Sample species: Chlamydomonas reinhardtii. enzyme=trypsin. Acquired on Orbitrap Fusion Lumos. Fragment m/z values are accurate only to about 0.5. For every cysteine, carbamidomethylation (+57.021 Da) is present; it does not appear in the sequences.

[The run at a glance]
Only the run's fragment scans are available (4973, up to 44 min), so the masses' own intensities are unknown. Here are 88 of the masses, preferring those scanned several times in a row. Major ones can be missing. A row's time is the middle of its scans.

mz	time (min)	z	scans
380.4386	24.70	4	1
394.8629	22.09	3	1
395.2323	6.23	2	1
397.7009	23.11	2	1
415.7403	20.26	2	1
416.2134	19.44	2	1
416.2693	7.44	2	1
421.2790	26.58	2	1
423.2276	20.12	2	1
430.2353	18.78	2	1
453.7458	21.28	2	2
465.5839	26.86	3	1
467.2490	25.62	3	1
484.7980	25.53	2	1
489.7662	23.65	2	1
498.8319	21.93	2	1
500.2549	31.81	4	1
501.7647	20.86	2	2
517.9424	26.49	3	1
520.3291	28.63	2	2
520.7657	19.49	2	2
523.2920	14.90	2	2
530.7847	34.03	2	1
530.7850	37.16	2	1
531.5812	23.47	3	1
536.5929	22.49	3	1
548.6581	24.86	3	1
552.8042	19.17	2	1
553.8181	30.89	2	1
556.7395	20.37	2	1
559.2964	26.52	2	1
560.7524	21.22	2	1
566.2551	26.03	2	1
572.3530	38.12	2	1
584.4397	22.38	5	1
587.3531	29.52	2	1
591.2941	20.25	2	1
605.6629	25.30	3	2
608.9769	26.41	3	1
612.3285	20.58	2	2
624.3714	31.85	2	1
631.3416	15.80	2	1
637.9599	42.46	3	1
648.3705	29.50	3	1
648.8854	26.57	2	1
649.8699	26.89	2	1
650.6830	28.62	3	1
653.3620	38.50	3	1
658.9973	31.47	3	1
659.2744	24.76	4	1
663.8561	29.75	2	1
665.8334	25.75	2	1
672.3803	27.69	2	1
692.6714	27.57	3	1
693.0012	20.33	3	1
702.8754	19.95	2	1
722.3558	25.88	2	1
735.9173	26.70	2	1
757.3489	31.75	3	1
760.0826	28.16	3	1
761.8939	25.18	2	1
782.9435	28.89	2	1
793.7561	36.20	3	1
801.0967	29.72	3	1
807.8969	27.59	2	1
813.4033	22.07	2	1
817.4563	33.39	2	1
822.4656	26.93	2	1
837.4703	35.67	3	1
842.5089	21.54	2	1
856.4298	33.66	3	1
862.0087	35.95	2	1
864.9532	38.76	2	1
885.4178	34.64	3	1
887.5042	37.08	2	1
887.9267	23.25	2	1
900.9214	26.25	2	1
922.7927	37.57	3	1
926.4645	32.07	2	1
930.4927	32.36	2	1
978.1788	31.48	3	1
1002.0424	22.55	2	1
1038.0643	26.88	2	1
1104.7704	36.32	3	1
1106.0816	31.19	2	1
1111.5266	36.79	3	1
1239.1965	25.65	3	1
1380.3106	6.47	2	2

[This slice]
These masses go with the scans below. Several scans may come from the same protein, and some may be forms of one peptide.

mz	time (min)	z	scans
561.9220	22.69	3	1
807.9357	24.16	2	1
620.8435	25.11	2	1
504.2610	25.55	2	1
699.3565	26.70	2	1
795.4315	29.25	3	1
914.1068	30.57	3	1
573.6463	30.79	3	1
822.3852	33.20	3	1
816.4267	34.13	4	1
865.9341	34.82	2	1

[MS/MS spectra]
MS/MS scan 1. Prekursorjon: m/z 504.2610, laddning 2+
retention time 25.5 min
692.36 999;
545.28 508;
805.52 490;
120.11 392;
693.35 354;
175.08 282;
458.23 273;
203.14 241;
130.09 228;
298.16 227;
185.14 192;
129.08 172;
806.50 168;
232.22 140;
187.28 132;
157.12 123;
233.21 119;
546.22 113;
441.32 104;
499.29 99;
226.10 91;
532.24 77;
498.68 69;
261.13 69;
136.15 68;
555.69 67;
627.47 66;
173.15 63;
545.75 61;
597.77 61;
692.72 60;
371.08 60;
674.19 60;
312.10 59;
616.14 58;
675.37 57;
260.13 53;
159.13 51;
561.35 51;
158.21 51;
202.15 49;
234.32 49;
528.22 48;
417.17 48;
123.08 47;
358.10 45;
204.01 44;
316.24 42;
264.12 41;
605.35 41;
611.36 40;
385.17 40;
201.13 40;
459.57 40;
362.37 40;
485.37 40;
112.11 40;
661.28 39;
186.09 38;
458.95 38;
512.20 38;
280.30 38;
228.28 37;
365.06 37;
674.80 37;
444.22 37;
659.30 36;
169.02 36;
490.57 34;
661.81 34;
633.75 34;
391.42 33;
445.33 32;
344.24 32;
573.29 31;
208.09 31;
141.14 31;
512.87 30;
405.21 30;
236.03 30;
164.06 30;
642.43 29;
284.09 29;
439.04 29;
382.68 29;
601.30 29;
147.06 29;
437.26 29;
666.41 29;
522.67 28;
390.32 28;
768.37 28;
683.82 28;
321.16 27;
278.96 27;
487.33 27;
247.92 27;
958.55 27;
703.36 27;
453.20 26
Fragment ions: y2 232.22, y4 458.23, y5 545.28, y6 692.36, y7 805.52, b2 203.14, b3 316.24, y1-H2O 157.12, y4-NH3 441.32, y5-NH3 528.22, b2-H2O 185.14, b3-H2O 298.16, a2 or y1 175.08, immonium F 120.11, y7 iso1 806.50
Sequences that fit: {"TTIFSPEGR": 0.95}
Source protein: Proteasome subunit alpha type (CHLRE_10g418100v5, A8ID63)

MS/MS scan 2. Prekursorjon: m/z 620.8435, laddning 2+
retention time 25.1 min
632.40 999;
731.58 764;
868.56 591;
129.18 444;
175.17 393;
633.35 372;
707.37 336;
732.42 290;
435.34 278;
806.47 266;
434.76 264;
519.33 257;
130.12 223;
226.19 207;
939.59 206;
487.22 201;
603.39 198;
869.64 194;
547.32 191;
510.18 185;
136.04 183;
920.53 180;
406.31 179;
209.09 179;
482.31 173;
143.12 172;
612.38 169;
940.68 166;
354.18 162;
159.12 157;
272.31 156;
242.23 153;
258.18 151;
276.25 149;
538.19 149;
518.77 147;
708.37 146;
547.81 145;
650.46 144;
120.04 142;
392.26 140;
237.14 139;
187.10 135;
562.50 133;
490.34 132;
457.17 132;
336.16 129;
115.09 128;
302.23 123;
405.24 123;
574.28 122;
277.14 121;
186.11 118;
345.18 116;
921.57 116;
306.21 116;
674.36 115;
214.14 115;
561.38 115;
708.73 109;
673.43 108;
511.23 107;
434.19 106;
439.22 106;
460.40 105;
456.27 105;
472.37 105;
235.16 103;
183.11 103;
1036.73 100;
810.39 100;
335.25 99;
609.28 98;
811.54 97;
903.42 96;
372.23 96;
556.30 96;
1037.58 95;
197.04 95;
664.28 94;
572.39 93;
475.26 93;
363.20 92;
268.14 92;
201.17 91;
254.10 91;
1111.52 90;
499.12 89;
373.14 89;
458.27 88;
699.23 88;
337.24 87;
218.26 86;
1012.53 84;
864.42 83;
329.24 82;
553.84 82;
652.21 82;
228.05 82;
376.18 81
Fragment ions: y1 175.17, y2 276.25, y4 490.34, y5 561.38, y6 632.40, y7 731.58, y8 868.56, y9 939.59, y10 1036.73, b3 302.23, b6 609.28, y2-H2O 258.18, y3-NH3 372.23, y4-H2O 472.37, b2-H2O 187.10, a5 482.31, y6 iso1 633.35, y7 iso1 732.42, y8 iso1 869.64
Sequences that fit: {"FGPAHVAATLTR": 0.99}
Source protein: Uncharacterized protein (CHLRE_13g569700v5, A0A2K3CZL3)

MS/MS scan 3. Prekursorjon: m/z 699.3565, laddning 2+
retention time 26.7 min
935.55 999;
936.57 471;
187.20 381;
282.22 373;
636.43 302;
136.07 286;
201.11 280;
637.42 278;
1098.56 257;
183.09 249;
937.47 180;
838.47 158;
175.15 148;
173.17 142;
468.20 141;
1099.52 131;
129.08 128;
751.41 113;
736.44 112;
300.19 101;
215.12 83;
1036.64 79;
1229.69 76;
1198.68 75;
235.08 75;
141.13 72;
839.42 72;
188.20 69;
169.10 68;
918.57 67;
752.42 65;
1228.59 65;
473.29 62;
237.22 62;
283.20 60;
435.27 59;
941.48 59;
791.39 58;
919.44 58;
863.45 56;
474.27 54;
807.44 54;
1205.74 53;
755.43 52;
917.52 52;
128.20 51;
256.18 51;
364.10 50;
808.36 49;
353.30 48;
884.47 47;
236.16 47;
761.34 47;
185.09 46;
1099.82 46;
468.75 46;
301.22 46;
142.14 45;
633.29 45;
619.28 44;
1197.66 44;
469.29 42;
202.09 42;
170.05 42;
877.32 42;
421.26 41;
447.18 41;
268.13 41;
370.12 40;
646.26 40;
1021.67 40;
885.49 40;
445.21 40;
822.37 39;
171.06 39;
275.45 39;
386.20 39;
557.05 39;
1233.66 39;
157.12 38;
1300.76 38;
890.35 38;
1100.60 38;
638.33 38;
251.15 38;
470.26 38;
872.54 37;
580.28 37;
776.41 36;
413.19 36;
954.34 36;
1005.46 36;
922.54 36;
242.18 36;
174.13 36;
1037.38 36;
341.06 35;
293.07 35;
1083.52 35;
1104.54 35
Fragment ions: y1 175.15, y4 473.29, y5 636.43, y6 751.41, y7 838.47, y8 935.55, y8++ 468.20, y9 1098.56, y10 1197.66, b2 201.11, b3 300.19, y1-H2O 157.12, y8-H2O 917.52, b2-H2O 183.09, b3-H2O 282.22, b4-H2O 445.21, a2 173.17, a4 435.27, immonium Y 136.07, y6 iso1 752.42, y7 iso1 839.42, y8 iso1 936.57, y9 iso1 1099.52
Sequences that fit: {"VTVYPSDYGLQR": 0.99}
Source protein: NUC153 domain-containing protein (CHLRE_10g452500v5, A8I029)

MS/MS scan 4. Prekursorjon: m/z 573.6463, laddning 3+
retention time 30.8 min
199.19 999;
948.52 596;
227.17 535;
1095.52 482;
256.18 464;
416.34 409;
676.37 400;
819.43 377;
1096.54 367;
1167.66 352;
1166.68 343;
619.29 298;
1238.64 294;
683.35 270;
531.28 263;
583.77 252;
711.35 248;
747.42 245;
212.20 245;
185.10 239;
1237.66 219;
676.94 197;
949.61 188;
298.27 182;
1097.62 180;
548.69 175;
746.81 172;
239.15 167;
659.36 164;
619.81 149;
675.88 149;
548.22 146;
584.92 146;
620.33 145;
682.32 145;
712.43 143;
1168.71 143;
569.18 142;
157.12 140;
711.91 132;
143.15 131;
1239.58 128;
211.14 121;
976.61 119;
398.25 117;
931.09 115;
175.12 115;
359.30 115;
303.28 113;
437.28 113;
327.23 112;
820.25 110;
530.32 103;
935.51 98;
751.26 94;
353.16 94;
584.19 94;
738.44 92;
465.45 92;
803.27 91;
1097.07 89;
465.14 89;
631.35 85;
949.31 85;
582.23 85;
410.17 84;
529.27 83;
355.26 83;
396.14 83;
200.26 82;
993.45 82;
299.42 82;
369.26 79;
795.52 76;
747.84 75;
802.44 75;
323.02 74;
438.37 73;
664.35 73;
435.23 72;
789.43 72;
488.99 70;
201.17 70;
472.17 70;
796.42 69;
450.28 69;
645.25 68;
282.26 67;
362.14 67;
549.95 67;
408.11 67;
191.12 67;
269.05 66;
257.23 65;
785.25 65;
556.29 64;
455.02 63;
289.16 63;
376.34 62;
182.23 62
Fragment ions: y1 175.12, y2 303.28, y3 416.34, y4 531.28, y5 659.36, y6 819.43, y7 948.52, y8 1095.52, y8++ 548.22, y9 1166.68, y9++ 583.77, y10 1237.66, y10++ 619.29, y11++ 675.88, y12++ 711.35, b2 227.17, b3 298.27, b4 369.26, y1-H2O 157.12, y6-NH3 802.44, a2 199.19, y6 iso1 820.25, y8 iso1 1096.54
Sequences that fit: {"LLAALAAFECKDLQR": 0.99}
Source protein: Uncharacterized protein (CHLRE_13g569700v5, A0A2K3CZL3)

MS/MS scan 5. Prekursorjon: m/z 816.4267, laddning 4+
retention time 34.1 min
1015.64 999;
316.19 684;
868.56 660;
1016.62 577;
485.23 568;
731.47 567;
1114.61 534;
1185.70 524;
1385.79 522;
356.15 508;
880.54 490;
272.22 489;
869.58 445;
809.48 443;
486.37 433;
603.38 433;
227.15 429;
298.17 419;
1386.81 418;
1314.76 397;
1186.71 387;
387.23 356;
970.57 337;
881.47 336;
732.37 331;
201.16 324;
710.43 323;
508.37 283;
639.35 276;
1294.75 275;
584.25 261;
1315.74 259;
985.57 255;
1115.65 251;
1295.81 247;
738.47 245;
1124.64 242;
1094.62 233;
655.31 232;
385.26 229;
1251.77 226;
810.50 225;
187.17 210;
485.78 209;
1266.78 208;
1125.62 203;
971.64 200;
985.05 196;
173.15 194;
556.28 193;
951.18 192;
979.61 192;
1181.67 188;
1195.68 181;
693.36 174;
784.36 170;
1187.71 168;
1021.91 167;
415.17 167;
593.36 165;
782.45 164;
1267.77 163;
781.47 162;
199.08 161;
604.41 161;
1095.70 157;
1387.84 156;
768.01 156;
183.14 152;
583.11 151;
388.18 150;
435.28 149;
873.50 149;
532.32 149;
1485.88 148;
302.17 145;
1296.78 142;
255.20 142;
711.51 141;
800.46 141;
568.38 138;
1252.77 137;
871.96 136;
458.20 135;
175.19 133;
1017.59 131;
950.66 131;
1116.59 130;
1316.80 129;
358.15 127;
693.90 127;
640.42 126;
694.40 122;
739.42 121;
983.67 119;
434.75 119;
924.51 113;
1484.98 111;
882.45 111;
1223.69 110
Fragment ions: y1 175.19, y2 272.22, y3 385.26, y4 532.32, y5 603.38, y6 731.47, y7 868.56, y7++ 434.75, y8 1015.64, y8++ 508.37, y9 1114.61, y10 1185.70, y10++ 593.36, y11 1314.76, y12 1385.79, y13 1484.98, y15++ 871.96, y17++ 985.05, y28+++ 1021.91, b2 201.16, b3 316.19, b4 415.17, b8 800.46, b12 1223.69, b13 1294.75, y2-NH3 255.20, b2-H2O 183.14, b3-H2O 298.17, b8-H2O 782.45, b9-NH3 880.54, a2 173.15, a12 1195.68, b11 or b22++ 1124.64, b24++ or a13 1266.78, y5 iso1 604.41, y6 iso1 732.37, y7 iso1 869.58, b9-NH3 iso1 881.47, y8 iso1 1016.62, y9 iso1 1115.65, y10 iso1 1186.71, b13 iso1 1295.81, y11 iso1 1315.74, y12 iso1 1386.81
Sequences that fit: {"LSDVAASRPINVAPEEEVAEAVFHQAFIPR": 0.99}
Source protein: Serine/threonine-protein kinase RIO1 (CHLRE_13g580900v5, A0A2K3D0C5)

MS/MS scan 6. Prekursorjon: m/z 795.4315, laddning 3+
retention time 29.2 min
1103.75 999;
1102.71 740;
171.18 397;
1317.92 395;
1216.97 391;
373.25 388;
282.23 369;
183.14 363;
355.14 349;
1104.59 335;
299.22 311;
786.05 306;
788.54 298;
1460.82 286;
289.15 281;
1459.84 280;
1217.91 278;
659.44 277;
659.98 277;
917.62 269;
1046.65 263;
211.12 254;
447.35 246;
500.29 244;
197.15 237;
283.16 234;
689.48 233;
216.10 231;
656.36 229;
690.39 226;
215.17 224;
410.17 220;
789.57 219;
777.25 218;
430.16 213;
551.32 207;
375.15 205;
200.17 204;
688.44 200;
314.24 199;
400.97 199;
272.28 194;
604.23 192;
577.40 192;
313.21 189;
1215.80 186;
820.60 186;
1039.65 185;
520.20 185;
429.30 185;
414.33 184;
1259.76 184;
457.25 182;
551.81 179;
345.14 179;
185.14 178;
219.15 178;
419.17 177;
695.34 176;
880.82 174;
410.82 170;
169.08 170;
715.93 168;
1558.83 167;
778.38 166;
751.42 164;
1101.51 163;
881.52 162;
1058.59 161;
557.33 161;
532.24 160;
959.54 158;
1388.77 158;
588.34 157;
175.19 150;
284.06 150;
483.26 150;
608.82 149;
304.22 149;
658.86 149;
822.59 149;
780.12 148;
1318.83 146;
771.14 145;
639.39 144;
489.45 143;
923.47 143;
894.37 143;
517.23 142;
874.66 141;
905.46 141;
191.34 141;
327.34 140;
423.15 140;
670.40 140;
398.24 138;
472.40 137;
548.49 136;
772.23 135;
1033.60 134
Fragment ions: none made
Sequences that fit: none found

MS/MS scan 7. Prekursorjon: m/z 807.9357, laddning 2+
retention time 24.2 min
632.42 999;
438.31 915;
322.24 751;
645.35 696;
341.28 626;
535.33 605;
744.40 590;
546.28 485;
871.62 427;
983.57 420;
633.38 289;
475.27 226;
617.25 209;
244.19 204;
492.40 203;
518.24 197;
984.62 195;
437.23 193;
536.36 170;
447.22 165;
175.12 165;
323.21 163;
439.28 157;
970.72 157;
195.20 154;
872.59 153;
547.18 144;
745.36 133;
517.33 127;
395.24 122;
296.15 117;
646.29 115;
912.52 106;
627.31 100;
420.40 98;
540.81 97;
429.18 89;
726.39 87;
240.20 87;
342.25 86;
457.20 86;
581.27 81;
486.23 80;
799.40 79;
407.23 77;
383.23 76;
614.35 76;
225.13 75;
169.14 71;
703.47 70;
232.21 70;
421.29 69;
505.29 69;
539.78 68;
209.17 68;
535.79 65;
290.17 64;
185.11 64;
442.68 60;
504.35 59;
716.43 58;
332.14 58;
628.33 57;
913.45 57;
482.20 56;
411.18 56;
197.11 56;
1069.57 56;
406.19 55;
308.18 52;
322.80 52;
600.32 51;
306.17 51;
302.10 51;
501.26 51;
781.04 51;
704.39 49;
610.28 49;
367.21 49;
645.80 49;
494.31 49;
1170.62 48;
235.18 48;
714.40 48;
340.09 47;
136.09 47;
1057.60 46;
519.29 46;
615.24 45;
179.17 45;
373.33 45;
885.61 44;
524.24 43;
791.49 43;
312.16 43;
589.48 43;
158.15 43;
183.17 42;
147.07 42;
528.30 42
Fragment ions: y1 147.07, y2 244.19, y3 341.28, y4 438.31, y5 535.33, y6 632.42, y7 703.47, y9 871.62, y10 970.72, b4 475.27, b5 546.28, b6 645.35, b7 744.40, b9 912.52, b10 983.57, b10++ 492.40, b11++ 540.81, y5-H2O 517.33, b4-H2O 457.20, b5-H2O 528.30, b6-H2O 627.31, b7-H2O 726.39, a4 447.22, a5 518.24, a6 617.25, a7 716.43, y4 iso1 439.28, b5 iso1 547.18, y6 iso1 633.38, b7 iso1 745.36, y9 iso1 872.59, b9 iso1 913.45, b10 iso1 984.62
Sequences that fit: {"YSSHAVVPAAPPPPPK": 0.99}
Source protein: Uncharacterized protein (CHLRE_13g569700v5, A0A2K3CZL3)

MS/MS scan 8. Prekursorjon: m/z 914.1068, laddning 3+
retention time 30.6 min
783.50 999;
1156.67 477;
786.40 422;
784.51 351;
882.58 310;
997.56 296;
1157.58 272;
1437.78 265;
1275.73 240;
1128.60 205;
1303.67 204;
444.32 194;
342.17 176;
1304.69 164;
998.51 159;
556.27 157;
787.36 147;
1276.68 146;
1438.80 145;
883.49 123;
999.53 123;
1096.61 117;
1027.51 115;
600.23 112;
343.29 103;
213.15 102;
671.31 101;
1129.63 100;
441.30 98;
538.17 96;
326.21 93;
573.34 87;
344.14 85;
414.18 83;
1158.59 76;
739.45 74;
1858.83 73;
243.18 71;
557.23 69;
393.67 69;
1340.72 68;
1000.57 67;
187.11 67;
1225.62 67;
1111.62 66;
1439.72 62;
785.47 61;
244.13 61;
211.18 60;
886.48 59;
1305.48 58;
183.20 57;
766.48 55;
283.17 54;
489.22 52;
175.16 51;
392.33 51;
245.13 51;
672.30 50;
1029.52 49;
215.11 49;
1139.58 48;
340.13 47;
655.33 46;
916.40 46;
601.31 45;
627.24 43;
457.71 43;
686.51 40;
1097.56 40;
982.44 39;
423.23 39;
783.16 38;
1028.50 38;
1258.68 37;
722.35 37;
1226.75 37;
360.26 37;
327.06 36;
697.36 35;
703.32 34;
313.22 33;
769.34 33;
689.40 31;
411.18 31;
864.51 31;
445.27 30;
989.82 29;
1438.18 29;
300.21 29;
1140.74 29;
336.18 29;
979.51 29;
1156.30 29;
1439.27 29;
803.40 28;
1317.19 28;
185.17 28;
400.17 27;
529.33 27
Fragment ions: y1 175.16, y3 343.29, y4 444.32, y5 573.34, y6 686.51, y7 783.50, y7++ 392.33, y8 882.58, y9 997.56, y10 1096.61, y11 1225.62, y12 1340.72, y13 1437.78, b4 414.18, b6 600.23, b7 671.31, b7++ 336.18, b8 786.40, b9++ 457.71, b10 1027.51, b11 1156.67, b12 1303.67, b17 1858.83, y3-NH3 326.21, y5-NH3 556.27, y7-NH3 766.48, y8-H2O 864.51, b8-NH3 769.34, b11-NH3 1139.58, a9 886.48, a11 1128.60, y4 iso1 445.27, y5-NH3 iso1 557.23, b6 iso1 601.31, b7 iso1 672.30, y7 iso1 784.51, b8 iso1 787.36, y8 iso1 883.49, y9 iso1 998.51, b10 iso1 1028.50, y10 iso1 1097.56, b11-NH3 iso1 1140.74, b11 iso1 1157.58, y11 iso1 1226.75, b12 iso1 1304.69
Sequences that fit: {"RGAEGEADQLEFPDEVDVPLETPAR": 0.99}
Source protein: Bms1-type G domain-containing protein (CHLRE_16g673700v5, A0A2K3CVJ5)

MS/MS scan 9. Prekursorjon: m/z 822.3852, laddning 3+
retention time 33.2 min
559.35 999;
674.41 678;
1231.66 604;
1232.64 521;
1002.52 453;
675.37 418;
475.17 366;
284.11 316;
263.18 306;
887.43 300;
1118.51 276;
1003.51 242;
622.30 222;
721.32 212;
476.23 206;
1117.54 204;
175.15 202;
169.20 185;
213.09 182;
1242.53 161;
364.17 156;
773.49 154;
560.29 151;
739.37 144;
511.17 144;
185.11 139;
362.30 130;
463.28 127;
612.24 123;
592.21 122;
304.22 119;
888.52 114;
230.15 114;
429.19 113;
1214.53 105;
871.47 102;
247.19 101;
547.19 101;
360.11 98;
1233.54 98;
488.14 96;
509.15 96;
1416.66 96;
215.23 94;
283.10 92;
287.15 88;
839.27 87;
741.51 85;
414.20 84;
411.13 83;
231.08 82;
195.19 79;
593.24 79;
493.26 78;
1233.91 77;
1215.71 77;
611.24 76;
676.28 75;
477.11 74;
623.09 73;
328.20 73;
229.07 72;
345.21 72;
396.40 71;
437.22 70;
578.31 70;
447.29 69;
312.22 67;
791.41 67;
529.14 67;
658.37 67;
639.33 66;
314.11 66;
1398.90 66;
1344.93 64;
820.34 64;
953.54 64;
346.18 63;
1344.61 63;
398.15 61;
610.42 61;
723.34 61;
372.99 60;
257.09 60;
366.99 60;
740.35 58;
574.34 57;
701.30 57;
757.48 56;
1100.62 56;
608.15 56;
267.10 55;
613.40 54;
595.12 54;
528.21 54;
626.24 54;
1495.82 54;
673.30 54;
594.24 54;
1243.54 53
Fragment ions: y1 175.15, y2 304.22, y5 559.35, y6 674.41, y7 773.49, y8 887.43, y9 1002.52, y10 1117.54, y11 1231.66, y12 1344.61, y20++ 1118.51, b4 493.26, b6 739.37, b8 953.54, y2-NH3 287.15, y10-NH3 1100.62, y11-NH3 1214.53, b2-H2O 213.09, b3-H2O 360.11, b4-H2O 475.17, b5-H2O 622.30, b6-H2O 721.32, b7-H2O 820.34, b13-H2O++ 723.34, y5 iso1 560.29, b6 iso1 740.35, y8 iso1 888.52, y9 iso1 1003.51, y11-NH3 iso1 1215.71, y11 iso1 1232.64
Sequences that fit: {"ETFDFVVDPAINDDNVDAALER": 0.99}
Source protein: Serine/threonine-protein kinase RIO1 (CHLRE_13g580900v5, A0A2K3D0C5)

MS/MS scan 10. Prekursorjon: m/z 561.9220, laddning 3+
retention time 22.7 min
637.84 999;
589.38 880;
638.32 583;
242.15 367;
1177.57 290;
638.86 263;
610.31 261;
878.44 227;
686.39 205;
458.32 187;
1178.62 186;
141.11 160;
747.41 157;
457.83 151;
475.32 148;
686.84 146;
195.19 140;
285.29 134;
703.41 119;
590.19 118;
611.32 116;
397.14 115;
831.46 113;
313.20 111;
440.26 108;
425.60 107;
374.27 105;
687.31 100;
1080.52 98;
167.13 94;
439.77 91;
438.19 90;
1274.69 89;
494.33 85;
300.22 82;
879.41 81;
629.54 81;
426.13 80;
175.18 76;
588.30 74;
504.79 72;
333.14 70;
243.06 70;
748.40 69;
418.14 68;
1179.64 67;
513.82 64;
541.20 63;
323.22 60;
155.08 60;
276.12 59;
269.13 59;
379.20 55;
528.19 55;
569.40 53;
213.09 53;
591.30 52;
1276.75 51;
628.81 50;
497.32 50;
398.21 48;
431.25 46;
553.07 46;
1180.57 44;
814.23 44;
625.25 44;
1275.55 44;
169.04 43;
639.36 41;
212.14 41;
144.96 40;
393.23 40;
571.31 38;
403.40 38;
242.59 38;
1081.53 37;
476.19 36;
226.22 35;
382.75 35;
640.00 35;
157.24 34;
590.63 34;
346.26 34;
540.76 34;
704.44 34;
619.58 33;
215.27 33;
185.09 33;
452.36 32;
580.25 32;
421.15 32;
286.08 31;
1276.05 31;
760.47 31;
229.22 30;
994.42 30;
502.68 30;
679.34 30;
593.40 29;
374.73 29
Fragment ions: y1 175.18, y6 610.31, y7 747.41, y7++ 374.27, y8 878.44, y8++ 439.77, y9++ 497.32, y10 1080.52, y10++ 540.76, y11 1177.57, y11++ 589.38, y12 1274.69, y12++ 637.84, y12+++ 425.60, y13++ 686.39, b3 242.15, b4 313.20, b8++ 346.26, y2-NH3 229.22, b14-H2O++ or y12-NH3++ 629.54, y6 iso1 611.32, y7 iso1 748.40, y8 iso1 879.41, y10 iso1 1081.53, y11 iso1 1178.62
Sequences that fit: {"SGPAPPPSDMHGGSYAR": 0.99}
Source protein: Uncharacterized protein (CHLRE_13g569700v5, A0A2K3CZL3)

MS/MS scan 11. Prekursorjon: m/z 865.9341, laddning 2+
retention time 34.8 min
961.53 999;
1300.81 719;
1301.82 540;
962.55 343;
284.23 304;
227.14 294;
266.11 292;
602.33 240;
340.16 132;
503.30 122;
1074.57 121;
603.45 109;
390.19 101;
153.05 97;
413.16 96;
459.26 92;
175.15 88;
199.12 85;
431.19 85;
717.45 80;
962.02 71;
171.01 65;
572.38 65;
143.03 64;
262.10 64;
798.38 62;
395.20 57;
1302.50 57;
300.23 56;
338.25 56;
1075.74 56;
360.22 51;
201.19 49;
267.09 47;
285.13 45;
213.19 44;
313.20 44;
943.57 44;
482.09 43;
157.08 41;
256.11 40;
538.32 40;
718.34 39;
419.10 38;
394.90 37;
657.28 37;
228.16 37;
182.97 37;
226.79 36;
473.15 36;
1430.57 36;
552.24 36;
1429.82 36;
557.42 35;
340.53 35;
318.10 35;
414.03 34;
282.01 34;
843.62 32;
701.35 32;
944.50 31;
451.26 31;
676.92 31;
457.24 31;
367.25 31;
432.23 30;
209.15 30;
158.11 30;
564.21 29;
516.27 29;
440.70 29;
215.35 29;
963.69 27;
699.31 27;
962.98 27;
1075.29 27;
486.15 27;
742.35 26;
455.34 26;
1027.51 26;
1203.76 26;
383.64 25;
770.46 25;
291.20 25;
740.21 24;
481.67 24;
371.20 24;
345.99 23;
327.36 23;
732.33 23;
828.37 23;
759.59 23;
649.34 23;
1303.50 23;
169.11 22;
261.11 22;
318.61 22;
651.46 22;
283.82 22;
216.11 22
Fragment ions: y1 175.15, y2 262.10, y3 390.19, y4 503.30, y5 602.33, y6 717.45, y8 961.53, y9 1074.57, y11 1300.81, y12 1429.82, b2 201.19, b4 431.19, b6 657.28, b7 770.46, y1-H2O 157.08, y8-H2O 943.57, b3-H2O 284.23, b4-H2O 413.16, a7 742.35, b4-H2O iso1 414.03, b4 iso1 432.23, y5 iso1 603.45, y6 iso1 718.34, y11 iso1 1301.82
Sequences that fit: {"(+42.01)-ASTEPELPFDVLQSR": 0.99}
Source protein: Serine/threonine-protein kinase RIO1 (CHLRE_13g580900v5, A0A2K3D0C5)

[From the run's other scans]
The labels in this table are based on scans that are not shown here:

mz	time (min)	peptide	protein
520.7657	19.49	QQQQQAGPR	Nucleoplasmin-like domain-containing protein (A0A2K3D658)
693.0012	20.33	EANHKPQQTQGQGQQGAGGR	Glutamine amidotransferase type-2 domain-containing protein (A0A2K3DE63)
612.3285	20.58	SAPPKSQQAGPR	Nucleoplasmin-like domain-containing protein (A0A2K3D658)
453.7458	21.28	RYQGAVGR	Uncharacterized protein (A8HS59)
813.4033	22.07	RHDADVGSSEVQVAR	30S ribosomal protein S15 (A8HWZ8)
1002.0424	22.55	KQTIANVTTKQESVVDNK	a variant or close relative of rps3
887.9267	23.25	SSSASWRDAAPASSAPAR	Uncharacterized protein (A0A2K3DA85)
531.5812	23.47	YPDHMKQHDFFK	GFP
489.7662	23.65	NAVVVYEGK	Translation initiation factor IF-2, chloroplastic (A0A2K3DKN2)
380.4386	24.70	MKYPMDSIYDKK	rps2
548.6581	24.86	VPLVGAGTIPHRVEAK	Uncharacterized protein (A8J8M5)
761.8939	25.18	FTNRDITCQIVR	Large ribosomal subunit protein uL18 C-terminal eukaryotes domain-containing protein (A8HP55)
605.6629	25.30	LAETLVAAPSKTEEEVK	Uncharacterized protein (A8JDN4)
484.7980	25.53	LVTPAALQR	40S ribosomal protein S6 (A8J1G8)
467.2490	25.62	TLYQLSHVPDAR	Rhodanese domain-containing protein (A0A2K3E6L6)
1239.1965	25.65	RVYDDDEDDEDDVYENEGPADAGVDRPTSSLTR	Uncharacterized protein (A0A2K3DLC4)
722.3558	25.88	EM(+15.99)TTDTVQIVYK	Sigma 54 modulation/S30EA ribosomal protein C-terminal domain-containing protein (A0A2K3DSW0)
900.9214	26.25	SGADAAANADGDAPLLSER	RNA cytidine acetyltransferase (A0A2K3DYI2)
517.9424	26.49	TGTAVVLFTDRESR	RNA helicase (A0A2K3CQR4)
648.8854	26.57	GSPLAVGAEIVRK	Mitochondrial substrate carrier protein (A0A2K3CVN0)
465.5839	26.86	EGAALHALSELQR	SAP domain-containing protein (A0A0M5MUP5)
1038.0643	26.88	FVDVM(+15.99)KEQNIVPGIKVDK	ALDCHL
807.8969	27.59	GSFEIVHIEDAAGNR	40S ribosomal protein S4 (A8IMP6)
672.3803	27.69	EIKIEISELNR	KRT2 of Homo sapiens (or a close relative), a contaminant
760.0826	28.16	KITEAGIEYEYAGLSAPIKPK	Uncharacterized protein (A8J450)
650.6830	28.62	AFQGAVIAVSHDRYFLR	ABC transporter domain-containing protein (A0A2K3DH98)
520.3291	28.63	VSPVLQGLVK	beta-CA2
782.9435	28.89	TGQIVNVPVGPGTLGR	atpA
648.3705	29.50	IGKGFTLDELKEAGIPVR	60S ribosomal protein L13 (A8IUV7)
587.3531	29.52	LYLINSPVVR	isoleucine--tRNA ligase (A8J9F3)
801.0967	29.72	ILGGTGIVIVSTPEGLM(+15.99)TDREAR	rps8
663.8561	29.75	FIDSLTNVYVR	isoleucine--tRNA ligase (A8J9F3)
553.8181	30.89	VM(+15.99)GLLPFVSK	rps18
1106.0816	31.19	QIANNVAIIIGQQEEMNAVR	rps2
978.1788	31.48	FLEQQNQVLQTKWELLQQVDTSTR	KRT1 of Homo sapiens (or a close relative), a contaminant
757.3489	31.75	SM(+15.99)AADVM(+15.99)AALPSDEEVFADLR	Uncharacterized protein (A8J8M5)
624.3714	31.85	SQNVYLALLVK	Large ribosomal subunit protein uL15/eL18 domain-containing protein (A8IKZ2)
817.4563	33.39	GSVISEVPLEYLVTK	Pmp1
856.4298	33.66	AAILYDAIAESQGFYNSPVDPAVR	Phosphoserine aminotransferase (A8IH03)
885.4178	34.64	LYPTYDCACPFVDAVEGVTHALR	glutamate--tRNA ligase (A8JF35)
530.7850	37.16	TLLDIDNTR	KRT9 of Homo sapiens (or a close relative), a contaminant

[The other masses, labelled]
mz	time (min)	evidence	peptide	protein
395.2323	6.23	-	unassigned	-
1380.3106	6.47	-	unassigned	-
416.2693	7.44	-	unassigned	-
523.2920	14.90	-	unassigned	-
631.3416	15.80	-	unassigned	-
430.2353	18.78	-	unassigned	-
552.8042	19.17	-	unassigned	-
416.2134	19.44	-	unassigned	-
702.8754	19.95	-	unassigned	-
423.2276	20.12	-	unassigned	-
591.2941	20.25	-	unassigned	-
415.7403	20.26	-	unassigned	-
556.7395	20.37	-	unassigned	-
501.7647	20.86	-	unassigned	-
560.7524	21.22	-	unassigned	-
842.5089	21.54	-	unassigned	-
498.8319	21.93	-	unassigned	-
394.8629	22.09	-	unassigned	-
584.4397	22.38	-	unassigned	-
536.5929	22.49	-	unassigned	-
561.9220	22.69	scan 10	SGPAPPPSDMHGGSYAR	Uncharacterized protein (A0A2K3CZL3)
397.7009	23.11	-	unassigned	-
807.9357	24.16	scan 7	YSSHAVVPAAPPPPPK	Uncharacterized protein (A0A2K3CZL3)
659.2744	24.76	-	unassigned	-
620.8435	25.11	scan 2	FGPAHVAATLTR	Uncharacterized protein (A0A2K3CZL3)
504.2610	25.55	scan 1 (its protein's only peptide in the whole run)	TTIFSPEGR	Proteasome subunit alpha type (A8ID63) (rests on one peptide)
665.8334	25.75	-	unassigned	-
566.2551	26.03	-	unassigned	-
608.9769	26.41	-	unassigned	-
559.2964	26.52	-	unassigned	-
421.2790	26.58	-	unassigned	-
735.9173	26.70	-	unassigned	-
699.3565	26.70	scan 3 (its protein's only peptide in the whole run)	VTVYPSDYGLQR	NUC153 domain-containing protein (A8I029) (rests on one peptide)
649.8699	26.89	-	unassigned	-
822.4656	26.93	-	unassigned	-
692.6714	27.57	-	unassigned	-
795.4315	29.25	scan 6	unassigned	-
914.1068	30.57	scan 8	RGAEGEADQLEFPDEVDVPLETPAR	Bms1-type G domain-containing protein (A0A2K3CVJ5)
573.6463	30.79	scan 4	LLAALAAFECKDLQR	Uncharacterized protein (A0A2K3CZL3)
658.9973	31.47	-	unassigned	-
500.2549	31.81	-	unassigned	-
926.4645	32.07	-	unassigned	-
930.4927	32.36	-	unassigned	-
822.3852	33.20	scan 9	ETFDFVVDPAINDDNVDAALER	Serine/threonine-protein kinase RIO1 (A0A2K3D0C5)
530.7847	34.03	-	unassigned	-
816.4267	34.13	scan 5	LSDVAASRPINVAPEEEVAEAVFHQAFIPR	Serine/threonine-protein kinase RIO1 (A0A2K3D0C5)
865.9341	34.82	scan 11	(+42.01)-ASTEPELPFDVLQSR	Serine/threonine-protein kinase RIO1 (A0A2K3D0C5)
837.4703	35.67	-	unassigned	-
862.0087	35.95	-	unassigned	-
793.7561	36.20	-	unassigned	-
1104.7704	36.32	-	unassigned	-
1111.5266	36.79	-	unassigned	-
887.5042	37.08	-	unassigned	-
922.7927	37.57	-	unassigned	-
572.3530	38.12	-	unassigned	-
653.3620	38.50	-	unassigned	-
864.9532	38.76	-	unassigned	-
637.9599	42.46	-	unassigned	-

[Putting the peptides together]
- Scans 2, 4, 7 and 10: 4 peptides of Uncharacterized protein (CHLRE_13g569700v5, A0A2K3CZL3). These scans cover residues 550-561, 634-649, 697-713 and 1112-1126 of its 1237 residues.
- Scans 5, 9 and 11: 3 peptides of Serine/threonine-protein kinase RIO1 (CHLRE_13g580900v5, A0A2K3D0C5). These scans cover residues 2-16 and 434-485 of its 675 residues.